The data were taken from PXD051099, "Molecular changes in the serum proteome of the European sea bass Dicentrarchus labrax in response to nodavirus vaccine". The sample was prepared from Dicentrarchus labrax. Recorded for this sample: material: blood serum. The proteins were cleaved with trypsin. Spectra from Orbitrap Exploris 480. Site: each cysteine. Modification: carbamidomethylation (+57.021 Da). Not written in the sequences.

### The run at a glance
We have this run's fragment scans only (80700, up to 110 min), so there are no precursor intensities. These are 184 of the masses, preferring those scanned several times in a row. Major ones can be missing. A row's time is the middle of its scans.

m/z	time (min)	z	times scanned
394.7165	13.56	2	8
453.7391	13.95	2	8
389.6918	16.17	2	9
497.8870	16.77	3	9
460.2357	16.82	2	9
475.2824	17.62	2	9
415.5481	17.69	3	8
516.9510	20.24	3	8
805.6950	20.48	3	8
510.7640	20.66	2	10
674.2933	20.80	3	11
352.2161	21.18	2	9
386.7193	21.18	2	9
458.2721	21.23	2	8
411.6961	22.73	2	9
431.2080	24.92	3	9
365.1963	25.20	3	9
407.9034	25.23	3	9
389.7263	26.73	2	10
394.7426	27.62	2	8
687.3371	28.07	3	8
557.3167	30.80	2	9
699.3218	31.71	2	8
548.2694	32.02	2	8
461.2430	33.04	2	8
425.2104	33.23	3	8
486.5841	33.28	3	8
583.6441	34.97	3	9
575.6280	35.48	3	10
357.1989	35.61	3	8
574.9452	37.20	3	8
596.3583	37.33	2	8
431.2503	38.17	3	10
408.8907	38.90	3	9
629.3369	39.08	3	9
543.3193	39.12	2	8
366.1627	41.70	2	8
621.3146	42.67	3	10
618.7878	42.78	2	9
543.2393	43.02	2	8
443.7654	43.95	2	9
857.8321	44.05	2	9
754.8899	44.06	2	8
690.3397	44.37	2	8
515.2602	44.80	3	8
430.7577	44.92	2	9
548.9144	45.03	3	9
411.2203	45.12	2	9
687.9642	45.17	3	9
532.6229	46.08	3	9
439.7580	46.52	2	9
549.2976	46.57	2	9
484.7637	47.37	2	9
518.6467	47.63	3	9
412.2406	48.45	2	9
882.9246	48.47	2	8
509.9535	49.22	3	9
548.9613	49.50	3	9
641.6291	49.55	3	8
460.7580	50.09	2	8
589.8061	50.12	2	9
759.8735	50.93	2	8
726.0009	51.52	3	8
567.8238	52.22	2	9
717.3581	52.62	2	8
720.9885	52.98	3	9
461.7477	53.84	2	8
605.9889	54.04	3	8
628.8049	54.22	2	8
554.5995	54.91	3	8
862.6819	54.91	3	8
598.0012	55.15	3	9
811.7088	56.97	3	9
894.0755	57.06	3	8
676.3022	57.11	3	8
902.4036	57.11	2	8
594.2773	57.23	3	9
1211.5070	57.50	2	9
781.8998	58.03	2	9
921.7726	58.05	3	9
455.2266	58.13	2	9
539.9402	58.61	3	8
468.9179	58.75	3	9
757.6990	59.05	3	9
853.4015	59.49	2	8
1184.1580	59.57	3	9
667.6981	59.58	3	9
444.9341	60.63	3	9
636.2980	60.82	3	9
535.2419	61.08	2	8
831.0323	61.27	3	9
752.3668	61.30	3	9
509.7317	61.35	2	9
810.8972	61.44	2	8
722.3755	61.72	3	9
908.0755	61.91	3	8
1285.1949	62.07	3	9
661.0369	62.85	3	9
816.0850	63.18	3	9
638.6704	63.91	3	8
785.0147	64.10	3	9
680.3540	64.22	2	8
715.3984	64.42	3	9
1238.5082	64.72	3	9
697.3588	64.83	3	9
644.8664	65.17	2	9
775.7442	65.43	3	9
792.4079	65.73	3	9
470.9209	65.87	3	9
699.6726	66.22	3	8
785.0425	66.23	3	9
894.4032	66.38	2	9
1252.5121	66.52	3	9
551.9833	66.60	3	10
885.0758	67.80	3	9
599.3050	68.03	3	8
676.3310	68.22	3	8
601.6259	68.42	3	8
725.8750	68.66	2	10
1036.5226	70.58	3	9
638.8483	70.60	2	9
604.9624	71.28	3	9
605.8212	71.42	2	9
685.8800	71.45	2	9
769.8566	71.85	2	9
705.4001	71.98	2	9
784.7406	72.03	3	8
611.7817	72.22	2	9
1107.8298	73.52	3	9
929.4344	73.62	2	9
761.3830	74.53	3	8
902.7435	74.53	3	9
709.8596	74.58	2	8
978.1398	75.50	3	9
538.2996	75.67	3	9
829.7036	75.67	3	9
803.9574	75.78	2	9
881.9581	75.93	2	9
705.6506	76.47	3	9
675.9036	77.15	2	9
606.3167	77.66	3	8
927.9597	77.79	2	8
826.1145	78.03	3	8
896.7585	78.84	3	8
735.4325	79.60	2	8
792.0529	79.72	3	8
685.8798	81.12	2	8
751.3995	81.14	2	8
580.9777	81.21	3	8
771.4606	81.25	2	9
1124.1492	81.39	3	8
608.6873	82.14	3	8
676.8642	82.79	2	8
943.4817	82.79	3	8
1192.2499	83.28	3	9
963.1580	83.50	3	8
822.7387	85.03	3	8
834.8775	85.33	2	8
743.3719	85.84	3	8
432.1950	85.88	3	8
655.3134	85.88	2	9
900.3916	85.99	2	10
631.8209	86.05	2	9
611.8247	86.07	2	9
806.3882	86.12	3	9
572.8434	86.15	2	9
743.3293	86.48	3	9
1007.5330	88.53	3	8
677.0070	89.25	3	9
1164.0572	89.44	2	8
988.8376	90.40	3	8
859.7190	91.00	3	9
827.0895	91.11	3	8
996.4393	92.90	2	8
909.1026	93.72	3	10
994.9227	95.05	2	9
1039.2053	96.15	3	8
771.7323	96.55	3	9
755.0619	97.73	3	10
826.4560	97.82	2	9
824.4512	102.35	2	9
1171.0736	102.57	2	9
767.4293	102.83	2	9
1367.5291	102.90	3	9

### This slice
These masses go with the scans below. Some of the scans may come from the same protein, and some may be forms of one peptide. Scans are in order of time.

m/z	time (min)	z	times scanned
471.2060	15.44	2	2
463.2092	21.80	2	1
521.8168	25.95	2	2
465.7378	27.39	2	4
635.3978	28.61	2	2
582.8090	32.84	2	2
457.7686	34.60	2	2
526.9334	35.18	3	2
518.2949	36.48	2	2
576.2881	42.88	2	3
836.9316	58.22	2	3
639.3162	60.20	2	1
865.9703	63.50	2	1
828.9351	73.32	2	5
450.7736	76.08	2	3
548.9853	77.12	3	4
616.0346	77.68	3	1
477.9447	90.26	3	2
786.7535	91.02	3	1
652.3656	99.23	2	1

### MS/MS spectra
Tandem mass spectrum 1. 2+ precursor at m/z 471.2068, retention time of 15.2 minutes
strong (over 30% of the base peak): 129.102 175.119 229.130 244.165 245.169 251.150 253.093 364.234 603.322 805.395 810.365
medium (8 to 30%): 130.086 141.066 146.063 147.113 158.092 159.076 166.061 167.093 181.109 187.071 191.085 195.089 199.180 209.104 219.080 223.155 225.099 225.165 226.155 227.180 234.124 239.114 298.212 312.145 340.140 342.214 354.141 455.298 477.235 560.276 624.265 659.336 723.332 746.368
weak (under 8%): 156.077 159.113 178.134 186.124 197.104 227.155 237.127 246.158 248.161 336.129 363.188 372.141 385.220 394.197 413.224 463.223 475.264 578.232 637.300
Explained peaks: 129.10: y1-H2O, 130.09: y1-NH3, 147.11: y1, 191.09: a2, 219.08: b2, 363.19: y3, 477.24: y4, 624.27: y5, 659.34: y6-CH4SO, 723.33: y6, 746.37: y7-CH4SO, 810.37: y7
Peptide candidates:
* MSVM[Oxidation]NSEK, probability 0.90
Source protein: Vitellogenin domain-containing protein (pum2, A0A8C4GTF6)

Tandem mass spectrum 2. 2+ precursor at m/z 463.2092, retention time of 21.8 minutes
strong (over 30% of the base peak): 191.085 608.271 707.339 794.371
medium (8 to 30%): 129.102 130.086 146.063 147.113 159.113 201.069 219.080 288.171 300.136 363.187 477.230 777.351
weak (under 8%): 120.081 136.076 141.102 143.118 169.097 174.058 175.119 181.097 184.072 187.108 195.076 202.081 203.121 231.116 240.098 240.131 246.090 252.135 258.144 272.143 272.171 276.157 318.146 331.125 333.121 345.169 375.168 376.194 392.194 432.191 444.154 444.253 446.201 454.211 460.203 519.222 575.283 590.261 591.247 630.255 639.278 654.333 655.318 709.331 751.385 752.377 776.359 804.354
Relative to scan 1, this peptide measures about 16.00 Da lighter. Recurring here: that scan's b2, y1, y3 and y4. Moved by the same mass: that scan's y5 to 608.27, y6 to 707.34, y7 to 794.37.
Explained peaks: 129.10: y1-H2O, 130.09: y1-NH3, 147.11: y1, 159.11: int SV-CO, 169.10: int SV-H2O, 184.07: int NS-H2O, 187.11: int SV, 191.09: a2, 201.07: b2-H2O, 202.08: int NS, 203.12: int VM-CO, 219.08: b2, 231.12: int VM, 246.09: int MN, 258.14: y2-H2O, 276.16: y2, 300.14: b3-H2O, 318.15: b3, 331.13: int NSE, 333.12: int MNS, 345.17: y6-H2O²⁺, 363.19: y3, 432.19: int SVMN, 460.20: y4-NH3, 477.23: y4, 590.26: y5-H2O, 591.25: y5-NH3, 608.27: y5, 707.34: y6, 776.36: y7-H2O, 777.35: y7-NH3, 794.37: y7
Peptide candidates:
* MSVMNSEK, probability 0.99
Source protein: Vitellogenin domain-containing protein (pum2, A0A8C4GTF6)

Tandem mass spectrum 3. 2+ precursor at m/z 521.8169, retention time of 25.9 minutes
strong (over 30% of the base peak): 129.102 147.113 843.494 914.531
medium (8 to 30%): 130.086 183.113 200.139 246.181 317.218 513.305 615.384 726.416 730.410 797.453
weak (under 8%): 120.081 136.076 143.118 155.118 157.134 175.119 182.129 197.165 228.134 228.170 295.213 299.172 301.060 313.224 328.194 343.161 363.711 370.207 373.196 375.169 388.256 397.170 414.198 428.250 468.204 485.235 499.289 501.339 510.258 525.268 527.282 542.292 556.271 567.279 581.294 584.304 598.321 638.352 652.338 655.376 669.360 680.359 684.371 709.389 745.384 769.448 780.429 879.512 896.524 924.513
Explained peaks: 129.10: y1-H2O, 130.09: y1-NH3, 147.11: y1, 182.13: b2-H2O, 183.11: b2-NH3, 200.14: b2, 228.13: int NL, 228.17: y2-H2O, 246.18: y2, 295.21: b3-H2O, 299.17: int NLA, 313.22: b3, 317.22: y3, 328.19: b6²⁺, 343.16: int IDN, 363.71: b7²⁺, 370.21: int NLAA, 388.26: y4, 414.20: int AIDN, 428.25: b4, 501.34: y5, 513.31: prec-NH3²⁺, 525.27: b5-NH3, 542.29: b5, 615.38: y6, 638.35: b6-NH3, 655.38: b6, 709.39: b7-NH3, 726.42: b7, 730.41: y7, 780.43: b8-NH3, 797.45: b8, 843.49: y8, 896.52: b9, 914.53: y9
Peptide candidates:
* KAIDNLAAVK, probability 0.99
Source protein: Vitellogenin domain-containing protein (pum2, A0A8C4GTF6)

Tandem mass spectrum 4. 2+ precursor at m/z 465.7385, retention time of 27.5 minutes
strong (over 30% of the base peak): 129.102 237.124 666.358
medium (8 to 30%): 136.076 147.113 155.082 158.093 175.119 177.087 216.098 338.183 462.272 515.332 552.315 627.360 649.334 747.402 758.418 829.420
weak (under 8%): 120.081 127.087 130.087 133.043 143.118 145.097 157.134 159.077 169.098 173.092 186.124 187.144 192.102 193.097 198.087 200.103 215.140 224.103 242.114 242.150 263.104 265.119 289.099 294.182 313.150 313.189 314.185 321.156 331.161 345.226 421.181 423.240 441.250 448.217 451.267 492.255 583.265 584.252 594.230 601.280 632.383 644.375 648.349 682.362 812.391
Explained peaks: 136.08: Imm-Y, 158.09: y1-NH3, 175.12: y1, 187.14: int TI-CO, 198.09: int NT-H2O, 215.14: int TI, 216.10: int NT, 237.12: a2, 265.12: b2, 321.16: y2-NH3, 338.18: y2, 451.27: y3, 552.32: y4, 648.35: y5-H2O, 649.33: y5-NH3, 666.36: y5, 812.39: y6-NH3, 829.42: y6
Peptide candidates:
* TYNTIYR, probability 0.99
Source protein: Vitellogenin domain-containing protein (pum2, A0A8C4GTF6)

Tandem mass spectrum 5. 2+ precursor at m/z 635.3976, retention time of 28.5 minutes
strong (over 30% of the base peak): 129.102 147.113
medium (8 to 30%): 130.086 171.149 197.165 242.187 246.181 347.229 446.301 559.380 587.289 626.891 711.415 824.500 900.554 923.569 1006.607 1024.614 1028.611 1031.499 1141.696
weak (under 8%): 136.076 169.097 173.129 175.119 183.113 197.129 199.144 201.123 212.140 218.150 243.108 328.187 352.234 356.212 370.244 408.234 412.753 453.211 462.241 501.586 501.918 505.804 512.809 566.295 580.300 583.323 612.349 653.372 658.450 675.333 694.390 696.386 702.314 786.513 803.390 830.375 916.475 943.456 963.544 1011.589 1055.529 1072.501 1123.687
Explained peaks: 129.10: y1-H2O, 130.09: y1-NH3, 147.11: y1, 173.13: int VT-CO, 183.11: int VT-H2O, 201.12: int VT, 242.19: b2, 243.11: int QN, 246.18: y2, 347.23: y3, 352.23: b3-H2O, 356.21: b6²⁺, 370.24: b3, 412.75: b7²⁺, 446.30: y4, 505.80: y9-H2O²⁺, 512.81: b9²⁺, 559.38: y5, 612.35: b5, 626.89: prec-NH3²⁺, 658.45: y6, 694.39: b6-NH3, 711.42: b6, 786.51: y7, 824.50: b7, 900.55: y8, 923.57: b8, 1006.61: b9-H2O, 1011.59: y9-NH3, 1024.61: b9, 1028.61: y9, 1123.69: b10, 1141.70: y10
Peptide candidates:
* KIQNQVIVTVK, probability 0.99
Source protein: Vitellogenin domain-containing protein (pum2, A0A8C4GTF6)
Likely interfering peptide: VVELQDPNSNR, 2+, precursor 635.82. Ions: 175.12: y1, 199.14: b2, 328.19: b3, 587.29: y5, 702.31: y6, 830.38: y7, 943.46: y8, 1072.50: y9

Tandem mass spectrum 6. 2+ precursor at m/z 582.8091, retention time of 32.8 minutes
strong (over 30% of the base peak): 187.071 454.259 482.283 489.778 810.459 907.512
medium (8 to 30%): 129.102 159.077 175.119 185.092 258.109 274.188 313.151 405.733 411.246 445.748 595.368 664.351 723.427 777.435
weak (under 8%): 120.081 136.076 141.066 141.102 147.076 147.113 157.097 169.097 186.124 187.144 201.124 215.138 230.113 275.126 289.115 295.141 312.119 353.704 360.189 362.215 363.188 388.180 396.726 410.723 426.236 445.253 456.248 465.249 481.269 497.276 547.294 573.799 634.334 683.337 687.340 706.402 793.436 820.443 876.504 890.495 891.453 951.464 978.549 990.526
Explained peaks: 129.10: y1-H2O, 147.08: a2, 147.11: y1, 289.12: b3, 360.19: a4, 363.19: y3, 388.18: b4, 573.80: prec-H2O²⁺, 664.35: y6, 777.44: y7, 876.50: y8
Peptide candidates:
* SSNVITTVTDK, probability 0.90
Source protein: Vitellogenin domain-containing protein (pum2, A0A8C4GTF6)

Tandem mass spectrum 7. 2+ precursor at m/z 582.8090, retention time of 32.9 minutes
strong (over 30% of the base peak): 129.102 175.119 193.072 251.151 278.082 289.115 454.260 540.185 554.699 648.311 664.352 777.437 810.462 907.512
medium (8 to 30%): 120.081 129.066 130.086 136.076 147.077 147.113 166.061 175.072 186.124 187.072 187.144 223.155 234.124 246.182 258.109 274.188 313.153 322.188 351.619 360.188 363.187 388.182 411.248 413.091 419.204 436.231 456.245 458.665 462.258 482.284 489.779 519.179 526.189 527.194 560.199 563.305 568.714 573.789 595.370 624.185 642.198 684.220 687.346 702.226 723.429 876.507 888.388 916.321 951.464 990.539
Same precursor as scan 6 and at about the same time. The peaks in common include scan 6's b3, b4, y1, y3, y6, y7 and y8.
Explained peaks: 129.10: y1-H2O, 130.09: y1-NH3, 147.08: a2, 147.11: y1, 175.07: b2, 289.12: b3, 360.19: a4, 363.19: y3, 388.18: b4, 462.26: y4, 563.31: y5, 664.35: y6, 777.44: y7, 876.51: y8, 990.54: y9
Peptide candidates:
* SSNVITTVTDK, probability 0.99
Source protein: Vitellogenin domain-containing protein (pum2, A0A8C4GTF6)

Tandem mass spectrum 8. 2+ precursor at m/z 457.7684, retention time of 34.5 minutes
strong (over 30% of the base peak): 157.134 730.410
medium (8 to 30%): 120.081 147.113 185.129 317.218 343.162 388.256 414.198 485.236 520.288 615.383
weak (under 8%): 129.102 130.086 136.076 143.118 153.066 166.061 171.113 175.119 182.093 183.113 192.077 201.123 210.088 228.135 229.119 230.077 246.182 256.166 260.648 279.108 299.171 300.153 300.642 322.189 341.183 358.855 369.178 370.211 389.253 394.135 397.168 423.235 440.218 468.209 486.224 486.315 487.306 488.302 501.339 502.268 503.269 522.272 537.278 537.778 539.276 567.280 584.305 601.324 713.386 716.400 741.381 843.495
Relative to scan 3, the neutral mass is about 128.10 Da lighter. Shared peaks include that scan's y1, y2, y3, y4, y5, y6, y7 and y8. Moved by the same mass: scan 3's b3 to 185.13 (b2 here), b4 to 300.15 (b3 here), b5 to 414.20 (b4 here).
Explained peaks: 129.10: y1-H2O, 130.09: y1-NH3, 143.12: int AV-CO, 147.11: y1, 157.13: a2, 171.11: int AV, 185.13: b2, 201.12: int ID-CO, 228.14: int NL, 229.12: int ID, 230.08: int DN, 246.18: y2, 256.17: int LAA, 299.17: int NLA, 300.15: b3, 317.22: y3, 343.16: int IDN, 370.21: int NLAA, 388.26: y4, 397.17: b4-NH3, 414.20: b4, 501.34: y5, 615.38: y6, 713.39: y7-NH3, 730.41: y7, 843.50: y8
Peptide candidates:
* AIDNLAAVK, probability 0.99
Source protein: Vitellogenin domain-containing protein (pum2, A0A8C4GTF6)

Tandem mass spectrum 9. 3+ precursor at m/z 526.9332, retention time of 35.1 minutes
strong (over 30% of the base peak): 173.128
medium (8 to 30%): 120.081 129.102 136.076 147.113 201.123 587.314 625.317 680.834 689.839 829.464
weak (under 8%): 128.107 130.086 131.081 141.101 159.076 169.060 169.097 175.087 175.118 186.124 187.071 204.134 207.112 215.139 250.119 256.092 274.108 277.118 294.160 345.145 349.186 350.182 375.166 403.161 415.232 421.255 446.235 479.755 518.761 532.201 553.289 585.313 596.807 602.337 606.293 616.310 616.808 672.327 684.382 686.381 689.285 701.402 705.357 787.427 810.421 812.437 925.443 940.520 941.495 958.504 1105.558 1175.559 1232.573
Explained peaks: 120.08: Imm-F, 129.10: y1-H2O, 130.09: y1-NH3, 147.11: y1, 159.08: int EG-CO, 169.06: int EG-H2O, 173.13: a2, 186.12: y2-H2O, 187.07: int EG, 201.12: b2, 204.13: y2, 277.12: int FE, 415.23: y7²⁺, 446.24: y4, 479.76: y8²⁺, 553.29: y9²⁺, 585.31: y5-NH3, 596.81: y10²⁺, 602.34: y5, 616.31: y11-H2O²⁺, 616.81: y11-NH3²⁺, 625.32: y11²⁺, 680.83: y12-H2O²⁺, 684.38: y6-NH3, 689.84: y12²⁺, 701.40: y6, 812.44: y7-NH3, 829.46: y7, 958.50: y8
Peptide candidates:
* SLEGSFEQVRNQGK, probability 0.99
Source protein: Vitellogenin domain-containing protein (pum2, A0A8C4GTF6)

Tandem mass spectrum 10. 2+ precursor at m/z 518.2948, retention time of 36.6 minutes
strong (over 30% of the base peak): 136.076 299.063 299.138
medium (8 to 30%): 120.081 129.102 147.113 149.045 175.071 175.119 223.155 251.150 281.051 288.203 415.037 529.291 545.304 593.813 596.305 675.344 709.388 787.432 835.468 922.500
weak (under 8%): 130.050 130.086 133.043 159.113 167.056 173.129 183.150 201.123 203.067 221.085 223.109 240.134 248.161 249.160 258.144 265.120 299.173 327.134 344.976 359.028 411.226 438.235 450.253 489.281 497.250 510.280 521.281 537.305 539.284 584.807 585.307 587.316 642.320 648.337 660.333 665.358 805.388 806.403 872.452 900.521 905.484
Explained peaks: 129.10: y1-H2O, 130.09: y1-NH3, 136.08: Imm-Y, 147.11: y1, 173.13: a2, 201.12: b2, 240.13: b3-H2O, 258.14: b3, 299.17: int GLQ, 438.24: y3, 537.31: y4, 648.34: y5-NH3, 665.36: y5, 835.47: y7, 872.45: b8-NH3, 922.50: y8
Peptide candidates:
* LSGLQVYQK, probability 0.99
Source protein: Vitellogenin domain-containing protein (pum2, A0A8C4GTF6)
Likely interfering peptide: YYIGGAYTK, 2+, precursor 518.26. Ions: 248.16: y2, 327.13: b2, 411.23: y3, 539.28: y5, 596.31: y6, 709.39: y7

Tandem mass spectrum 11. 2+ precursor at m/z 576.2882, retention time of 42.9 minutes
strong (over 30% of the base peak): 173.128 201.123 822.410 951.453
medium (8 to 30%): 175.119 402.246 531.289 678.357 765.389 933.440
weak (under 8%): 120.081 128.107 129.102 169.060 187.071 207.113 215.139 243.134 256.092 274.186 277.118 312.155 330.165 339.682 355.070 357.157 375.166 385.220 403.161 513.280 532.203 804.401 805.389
Against scan 9, the neutral mass is about 427.22 Da lighter. Shared peaks include scan 9's b2. Moved by the same mass, divided by the ion's charge: that scan's y5 to 175.12 (y1 here), y6 to 274.19 (y2 here), y7 to 402.25 (y3 here), y8 to 531.29 (y4 here), y9²⁺ to 339.68 (y5²⁺ here).
Explained peaks: 120.08: Imm-F, 169.06: int EG-H2O, 173.13: a2, 175.12: y1, 187.07: int EG, 201.12: b2, 215.14: int LE-CO, 243.13: int LE, 274.19: y2, 277.12: int FE, 312.16: b3-H2O, 330.17: b3, 339.68: y5²⁺, 385.22: y3-NH3, 402.25: y3, 513.28: y4-H2O, 531.29: y4, 678.36: y5, 765.39: y6, 804.40: y7-H2O, 805.39: y7-NH3, 822.41: y7, 933.44: y8-H2O, 951.45: y8
Peptide candidates:
* SLEGSFEQVR, probability 0.99
Source protein: Vitellogenin domain-containing protein (pum2, A0A8C4GTF6)

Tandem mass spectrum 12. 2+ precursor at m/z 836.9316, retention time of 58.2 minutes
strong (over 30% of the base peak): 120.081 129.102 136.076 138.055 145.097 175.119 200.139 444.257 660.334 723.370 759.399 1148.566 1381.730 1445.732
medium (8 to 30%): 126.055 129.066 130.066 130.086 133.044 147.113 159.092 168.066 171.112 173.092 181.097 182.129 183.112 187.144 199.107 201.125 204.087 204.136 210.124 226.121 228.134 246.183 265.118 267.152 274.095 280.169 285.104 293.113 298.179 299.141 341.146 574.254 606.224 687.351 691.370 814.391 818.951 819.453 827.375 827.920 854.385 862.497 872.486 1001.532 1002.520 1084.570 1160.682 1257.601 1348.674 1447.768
Explained peaks: 175.12: y1, 200.14: a2, 210.12: b2-H2O, 228.13: b2, 444.26: y4, 574.25: int PTVM[Oxidation]E, 660.33: y6, 691.37: y13-CH4SO²⁺, 723.37: y13²⁺, 759.40: y7, 827.92: prec-H2O²⁺, 872.49: y8, 1001.53: y9, 1084.57: y10-CH4SO, 1148.57: y10, 1348.67: y12, 1381.73: y13-CH4SO, 1445.73: y13
Peptide candidates:
* QVPTVM[Oxidation]EIVSEPATR, probability 0.99
Source protein: Vitellogenin domain-containing protein (pum2, A0A8C4GTF6)

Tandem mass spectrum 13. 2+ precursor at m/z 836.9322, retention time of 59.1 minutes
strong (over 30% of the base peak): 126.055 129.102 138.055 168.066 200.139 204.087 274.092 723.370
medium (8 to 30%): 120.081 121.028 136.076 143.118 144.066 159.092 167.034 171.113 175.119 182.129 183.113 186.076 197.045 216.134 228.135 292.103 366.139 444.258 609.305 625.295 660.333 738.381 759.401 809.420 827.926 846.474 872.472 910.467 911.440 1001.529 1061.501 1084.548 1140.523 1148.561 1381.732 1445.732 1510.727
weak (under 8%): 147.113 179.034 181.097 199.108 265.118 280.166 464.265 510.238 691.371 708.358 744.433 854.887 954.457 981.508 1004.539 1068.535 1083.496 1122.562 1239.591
Same precursor as scan 12. Recurring here: scan 12's y1, y4, y6, y7, y9, y10, y13 and y13²⁺.
Explained peaks: 175.12: y1, 200.14: a2, 228.14: b2, 444.26: y4, 660.33: y6, 691.37: y13-CH4SO²⁺, 723.37: y13²⁺, 759.40: y7, 827.93: prec-H2O²⁺, 1001.53: y9, 1148.56: y10, 1381.73: y13-CH4SO, 1445.73: y13
Peptide candidates:
* QVPTVM[Oxidation]EIVSEPATR, probability 0.99
Source protein: Vitellogenin domain-containing protein (pum2, A0A8C4GTF6)
Likely interfering peptide: HASTVELSEEGVEASATTVVTSM[Oxidation]R, 3+, precursor 836.40. Ions: 510.24: y4, 609.31: y5, 625.30: b6, 738.38: b7, 809.42: y7, 910.47: y8, 954.46: b9, 981.51: y9, 1068.54: y10, 1083.50: b10, 1140.52: b11, 1239.59: b12

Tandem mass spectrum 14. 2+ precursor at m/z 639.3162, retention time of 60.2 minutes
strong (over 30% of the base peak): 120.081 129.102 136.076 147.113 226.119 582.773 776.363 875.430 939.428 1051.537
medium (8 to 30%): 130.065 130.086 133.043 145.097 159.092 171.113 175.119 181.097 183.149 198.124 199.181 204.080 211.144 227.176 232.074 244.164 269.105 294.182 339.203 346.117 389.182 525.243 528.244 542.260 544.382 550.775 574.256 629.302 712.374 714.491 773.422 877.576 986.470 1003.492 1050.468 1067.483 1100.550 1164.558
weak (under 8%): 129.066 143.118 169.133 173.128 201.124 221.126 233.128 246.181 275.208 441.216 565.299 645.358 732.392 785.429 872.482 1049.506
Explained peaks: 120.08: Imm-F, 129.10: y1-H2O, 130.09: y1-NH3, 136.08: Imm-Y, 147.11: y1, 183.15: a2, 198.12: int PQ-CO, 211.14: b2, 226.12: int PQ, 294.18: y2, 339.20: b3, 389.18: int PQY, 441.22: y3, 525.24: y8-H2O²⁺, 528.24: y4, 550.78: y9-CH4SO²⁺, 565.30: y5-CH4SO, 574.26: y9-NH3²⁺, 582.77: y9²⁺, 629.30: y5, 776.36: y6, 875.43: y7-CH4SO, 939.43: y7, 1003.49: y8-CH4SO, 1050.47: y8-NH3, 1067.48: y8
Peptide candidates:
* IPQYFTSM[Oxidation]FK, probability 0.99
Source protein: Vitellogenin domain-containing protein (pum2, A0A8C4GTF6)

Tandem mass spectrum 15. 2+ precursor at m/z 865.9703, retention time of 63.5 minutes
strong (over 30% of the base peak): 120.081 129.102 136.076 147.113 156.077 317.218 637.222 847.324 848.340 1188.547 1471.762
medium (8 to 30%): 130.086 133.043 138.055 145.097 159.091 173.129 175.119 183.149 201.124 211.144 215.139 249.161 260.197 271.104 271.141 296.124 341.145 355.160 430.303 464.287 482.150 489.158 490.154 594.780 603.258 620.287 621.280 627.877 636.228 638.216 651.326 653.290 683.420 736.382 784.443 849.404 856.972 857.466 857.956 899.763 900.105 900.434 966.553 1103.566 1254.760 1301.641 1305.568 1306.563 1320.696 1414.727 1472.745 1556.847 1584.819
Explained peaks: 129.10: y1-H2O, 130.09: y1-NH3, 136.08: Imm-Y, 147.11: y1, 260.20: y2, 317.22: y3, 430.30: y4, 594.78: b10²⁺, 627.88: y11²⁺, 651.33: b11²⁺, 736.38: b13²⁺, 784.44: y14²⁺, 856.97: prec-H2O²⁺, 857.47: prec-NH3²⁺, 1188.55: b10, 1254.76: y11, 1301.64: b11, 1414.73: b12, 1471.76: b13, 1584.82: b14
Peptide candidates:
* YPSEPTRDIEILGLK, probability 0.99
Source protein: Vitellogenin domain-containing protein (pum2, A0A8C4GTF6)

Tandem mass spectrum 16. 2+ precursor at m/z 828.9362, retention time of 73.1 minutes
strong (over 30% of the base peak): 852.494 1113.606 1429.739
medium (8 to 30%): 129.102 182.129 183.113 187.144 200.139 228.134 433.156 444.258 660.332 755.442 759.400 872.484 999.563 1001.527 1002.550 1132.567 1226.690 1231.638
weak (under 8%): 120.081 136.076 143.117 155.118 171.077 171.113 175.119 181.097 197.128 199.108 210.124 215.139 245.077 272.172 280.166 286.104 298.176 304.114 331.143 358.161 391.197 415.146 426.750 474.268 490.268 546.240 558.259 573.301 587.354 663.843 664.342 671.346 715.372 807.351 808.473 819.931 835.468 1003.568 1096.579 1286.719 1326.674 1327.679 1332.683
Compared with scan 12, this peptide measures about 15.99 Da lighter. The peaks in common include scan 12's b2, y1, y4, y6, y7, y8 and y9. Shifted by that mass, divided by the ion's charge: scan 12's y10 to 1132.57, y12 to 1332.68, y13 to 1429.74, y13²⁺ to 715.37.
Explained peaks: 175.12: y1, 200.14: a2, 210.12: b2-H2O, 228.13: b2, 280.17: int VPT-H2O, 298.18: int VPT, 444.26: y4, 558.26: int PTVME, 573.30: y5, 660.33: y6, 671.35: int PTVMEI, 715.37: y13²⁺, 759.40: y7, 819.93: prec-H2O²⁺, 872.48: y8, 1001.53: y9, 1132.57: y10, 1231.64: y11, 1332.68: y12, 1429.74: y13
Peptide candidates:
* QVPTVMEIVSEPATR, probability 0.99
Source protein: Vitellogenin domain-containing protein (pum2, A0A8C4GTF6)
Likely interfering peptide: STDELNFPPALTTPR, 2+, precursor 829.92. Ions: 272.17: y2, 304.11: b3, 433.16: b4, 474.27: y4, 546.24: b5, 587.35: y5, 755.44: y7, 807.35: b7, 852.49: y8, 999.56: y9, 1113.61: y10, 1226.69: y11

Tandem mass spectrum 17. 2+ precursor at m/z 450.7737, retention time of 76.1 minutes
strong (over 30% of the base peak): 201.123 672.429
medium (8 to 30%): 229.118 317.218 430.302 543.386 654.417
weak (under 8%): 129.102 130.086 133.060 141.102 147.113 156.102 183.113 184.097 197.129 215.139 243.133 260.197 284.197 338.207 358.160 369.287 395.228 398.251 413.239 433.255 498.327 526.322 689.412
Compared with scan 15, this peptide measures about 830.39 Da lighter. Shared peaks include that scan's y1, y2, y3 and y4. Shifted by that mass: scan 15's b10 to 358.16 (b3 here).
Explained peaks: 129.10: y1-H2O, 130.09: y1-NH3, 147.11: y1, 201.12: a2, 215.14: int IE-CO, 229.12: b2, 243.13: int IE, 260.20: y2, 284.20: int ILG, 317.22: y3, 358.16: b3, 413.24: int EILG, 430.30: y4, 543.39: y5, 654.42: y6-H2O, 672.43: y6
Peptide candidates:
* DIEILGLK, probability 0.99
Source protein: Vitellogenin domain-containing protein (pum2, A0A8C4GTF6)

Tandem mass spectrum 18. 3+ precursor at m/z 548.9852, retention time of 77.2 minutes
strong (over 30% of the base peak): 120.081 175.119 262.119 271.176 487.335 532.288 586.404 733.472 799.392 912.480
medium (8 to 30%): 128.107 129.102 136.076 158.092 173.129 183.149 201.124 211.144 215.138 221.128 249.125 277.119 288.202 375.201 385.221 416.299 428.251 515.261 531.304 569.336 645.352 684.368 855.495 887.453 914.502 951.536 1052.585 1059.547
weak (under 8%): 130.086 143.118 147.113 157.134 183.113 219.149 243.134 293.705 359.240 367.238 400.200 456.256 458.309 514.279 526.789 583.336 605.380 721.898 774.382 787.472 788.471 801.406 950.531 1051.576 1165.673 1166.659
Explained peaks: 120.08: Imm-F, 129.10: y1-H2O, 130.09: y1-NH3, 147.11: y1, 293.71: y5²⁺, 367.24: y6²⁺, 400.20: b7²⁺, 416.30: y3, 456.26: b4, 487.34: y4, 569.34: b5, 586.40: y5, 684.37: b6, 733.47: y6, 799.39: b7, 912.48: b8, 1059.55: b9
Peptide candidates:
* GREILDDLFVALRK, probability 0.99
Source protein: Vitellogenin domain-containing protein (pum2, A0A8C4GTF6)

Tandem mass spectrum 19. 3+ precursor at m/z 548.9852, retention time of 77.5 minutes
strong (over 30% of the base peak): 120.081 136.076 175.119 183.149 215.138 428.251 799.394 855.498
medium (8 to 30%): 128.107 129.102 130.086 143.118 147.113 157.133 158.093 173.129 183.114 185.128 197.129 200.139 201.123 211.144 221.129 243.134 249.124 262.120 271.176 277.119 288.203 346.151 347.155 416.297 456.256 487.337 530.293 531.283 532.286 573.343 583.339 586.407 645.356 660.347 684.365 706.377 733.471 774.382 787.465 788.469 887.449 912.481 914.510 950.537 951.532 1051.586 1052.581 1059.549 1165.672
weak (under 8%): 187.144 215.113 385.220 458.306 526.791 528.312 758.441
Same precursor as scan 18 and at about the same time. The peaks in common include scan 18's b7, b8, b9, y1, y3, y4, y5 and y6.
Explained peaks: 120.08: Imm-F, 129.10: y1-H2O, 130.09: y1-NH3, 147.11: y1, 200.14: y3-NH3²⁺, 416.30: y3, 456.26: b4, 487.34: y4, 530.29: y9-NH3²⁺, 586.41: y5, 684.37: b6, 733.47: y6, 799.39: b7, 912.48: b8, 1059.55: b9
Peptide candidates:
* GREILDDLFVALRK, probability 0.99
Source protein: Vitellogenin domain-containing protein (pum2, A0A8C4GTF6)

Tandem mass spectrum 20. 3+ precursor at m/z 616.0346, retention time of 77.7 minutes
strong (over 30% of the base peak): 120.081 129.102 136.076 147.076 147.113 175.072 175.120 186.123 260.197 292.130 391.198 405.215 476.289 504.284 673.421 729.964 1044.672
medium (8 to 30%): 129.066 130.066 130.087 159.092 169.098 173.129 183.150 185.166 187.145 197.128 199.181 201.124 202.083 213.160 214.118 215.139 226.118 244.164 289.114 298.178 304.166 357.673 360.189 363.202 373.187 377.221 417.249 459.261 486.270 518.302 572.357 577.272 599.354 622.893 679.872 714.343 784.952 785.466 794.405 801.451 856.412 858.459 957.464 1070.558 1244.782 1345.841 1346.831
Against scan 6, the neutral mass is about 681.48 Da heavier. Recurring here: scan 6's b3 and y1. Shifted by that mass: that scan's y3 to 1044.67 (y9 here), y6 to 1345.84 (y12 here).
Explained peaks: 129.10: y1-H2O, 130.09: y1-NH3, 147.08: a2, 147.11: y1, 175.07: b2, 187.15: y3²⁺, 260.20: y2, 289.11: b3, 622.89: y11²⁺, 673.42: y12²⁺, 729.96: y13²⁺, 784.95: b15-H2O²⁺, 1044.67: y9, 1244.78: y11, 1345.84: y12
Peptide candidates:
* SSNVITTVTDKTILILK, probability 0.99
Source protein: Vitellogenin domain-containing protein (pum2, A0A8C4GTF6)

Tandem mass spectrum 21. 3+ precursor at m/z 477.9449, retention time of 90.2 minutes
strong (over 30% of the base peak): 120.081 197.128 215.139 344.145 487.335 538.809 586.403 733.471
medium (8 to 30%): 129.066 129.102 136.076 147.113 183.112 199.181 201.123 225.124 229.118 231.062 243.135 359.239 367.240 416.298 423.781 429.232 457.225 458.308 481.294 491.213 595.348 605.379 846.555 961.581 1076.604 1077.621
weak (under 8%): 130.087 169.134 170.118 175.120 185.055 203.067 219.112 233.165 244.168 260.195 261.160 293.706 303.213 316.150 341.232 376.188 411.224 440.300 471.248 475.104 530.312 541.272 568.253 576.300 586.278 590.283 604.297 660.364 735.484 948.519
Relative to scan 18, the neutral mass is about 213.12 Da lighter. Recurring here: that scan's y1, y3, y4, y5, y5²⁺, y6 and y6²⁺. Shifted by that mass: scan 18's b4 to 243.14 (b2 here), b6 to 471.25 (b4 here), b7 to 586.28 (b5 here).
Explained peaks: 120.08: Imm-F, 129.10: y1-H2O, 130.09: y1-NH3, 147.11: y1, 201.12: int LD-CO, 203.07: int DD-CO, 215.14: a2, 225.12: b2-H2O, 229.12: int LD, 231.06: int DD, 233.17: int LF-CO, 243.14: b2, 244.17: y4²⁺, 261.16: int LF, 293.71: y5²⁺, 303.21: y2, 341.23: int ALR, 344.15: int LDD, 367.24: y6²⁺, 376.19: int DLF, 416.30: y3, 423.78: y7²⁺, 440.30: int VALR, 457.23: int ILDD, 471.25: b4, 481.29: y8²⁺, 487.34: y4, 491.21: int DDLF, 538.81: y9²⁺, 586.28: b5, 586.40: y5, 595.35: y10²⁺, 733.47: y6, 846.56: y7, 961.58: y8, 1076.60: y9
Peptide candidates:
* EILDDLFVALRK, probability 0.99
Source protein: Vitellogenin domain-containing protein (pum2, A0A8C4GTF6)

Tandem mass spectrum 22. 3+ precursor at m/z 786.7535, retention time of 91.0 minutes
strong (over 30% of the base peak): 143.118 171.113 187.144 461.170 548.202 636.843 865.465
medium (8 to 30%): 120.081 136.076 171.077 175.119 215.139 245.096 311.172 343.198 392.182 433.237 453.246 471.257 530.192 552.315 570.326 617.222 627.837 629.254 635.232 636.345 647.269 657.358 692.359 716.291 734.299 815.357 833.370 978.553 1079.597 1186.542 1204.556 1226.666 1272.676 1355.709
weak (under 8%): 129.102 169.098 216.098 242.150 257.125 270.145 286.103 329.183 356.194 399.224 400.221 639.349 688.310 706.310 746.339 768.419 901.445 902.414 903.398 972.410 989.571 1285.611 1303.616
Explained peaks: 120.08: Imm-F, 136.08: Imm-Y, 143.12: a2, 171.11: b2, 175.12: y1, 311.17: int INT-H2O, 329.18: int INT, 392.18: int LDY, 399.22: b4, 433.24: y8²⁺, 657.36: b6-H2O, 692.36: y18³⁺, 768.42: y7, 865.47: y8, 978.55: y9, 1079.60: y10, 1226.67: y11, 1355.71: y12
Peptide candidates:
* AVLDYINTIEFTLPGSNHVVR, probability 0.99
Source protein: Vitellogenin domain-containing protein (pum2, A0A8C4GTF6)

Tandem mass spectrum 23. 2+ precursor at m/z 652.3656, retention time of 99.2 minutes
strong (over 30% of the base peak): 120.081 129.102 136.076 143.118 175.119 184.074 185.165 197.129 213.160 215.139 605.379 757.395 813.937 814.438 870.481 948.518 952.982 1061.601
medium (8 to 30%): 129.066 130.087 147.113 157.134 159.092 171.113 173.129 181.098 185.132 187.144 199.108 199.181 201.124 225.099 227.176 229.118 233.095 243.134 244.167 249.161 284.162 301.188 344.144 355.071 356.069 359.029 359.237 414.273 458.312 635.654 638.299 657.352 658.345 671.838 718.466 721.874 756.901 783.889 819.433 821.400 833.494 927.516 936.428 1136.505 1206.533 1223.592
Relative to scan 21, the neutral mass is about 128.10 Da lighter. The peaks in common include that scan's b2. Shifted by that mass: scan 21's y2 to 175.12 (y1 here), y4 to 359.24 (y3 here), y5 to 458.31 (y4 here), y6 to 605.38 (y5 here), y7 to 718.47 (y6 here).
Explained peaks: 120.08: Imm-F, 175.12: y1, 215.14: a2, 243.13: b2, 344.14: int LDD, 359.24: y3, 458.31: y4, 605.38: y5, 718.47: y6, 833.49: y7, 948.52: y8, 1061.60: y9
Peptide candidates:
* EILDDLFVALR, probability 0.99
Source protein: Vitellogenin domain-containing protein (pum2, A0A8C4GTF6)

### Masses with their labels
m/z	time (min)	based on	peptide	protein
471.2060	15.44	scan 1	MSVM[Oxidation]NSEK	pum2
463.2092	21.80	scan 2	MSVMNSEK	pum2
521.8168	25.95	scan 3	KAIDNLAAVK	pum2
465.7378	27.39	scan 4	TYNTIYR	pum2
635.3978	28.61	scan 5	KIQNQVIVTVK	pum2
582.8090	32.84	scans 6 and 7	SSNVITTVTDK	pum2
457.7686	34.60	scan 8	AIDNLAAVK	pum2
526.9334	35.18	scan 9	SLEGSFEQVRNQGK	pum2
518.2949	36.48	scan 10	LSGLQVYQK	pum2
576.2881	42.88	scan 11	SLEGSFEQVR	pum2
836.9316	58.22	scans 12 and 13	QVPTVM[Oxidation]EIVSEPATR	pum2
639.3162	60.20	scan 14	IPQYFTSM[Oxidation]FK	pum2
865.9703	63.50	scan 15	YPSEPTRDIEILGLK	pum2
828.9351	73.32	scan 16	QVPTVMEIVSEPATR	pum2
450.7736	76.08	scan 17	DIEILGLK	pum2
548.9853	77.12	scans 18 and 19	GREILDDLFVALRK	pum2
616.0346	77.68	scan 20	SSNVITTVTDKTILILK	pum2
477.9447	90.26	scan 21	EILDDLFVALRK	pum2
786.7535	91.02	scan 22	AVLDYINTIEFTLPGSNHVVR	pum2
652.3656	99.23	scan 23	EILDDLFVALR	pum2

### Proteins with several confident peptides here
- Scans 1, 2, 3, 4, 5, 6, 7, 8, 9, 10, 11, 12, 13, 14, 15, 16, 17, 18, 19, 20, 21, 22 and 23: 18 peptides of Vitellogenin domain-containing protein (pum2, A0A8C4GTF6). These scans cover residues 2895-2917, 2939-2960, 2964-2977, 2982-3008, 3039-3047 and 3063-3117 of its 3268 residues.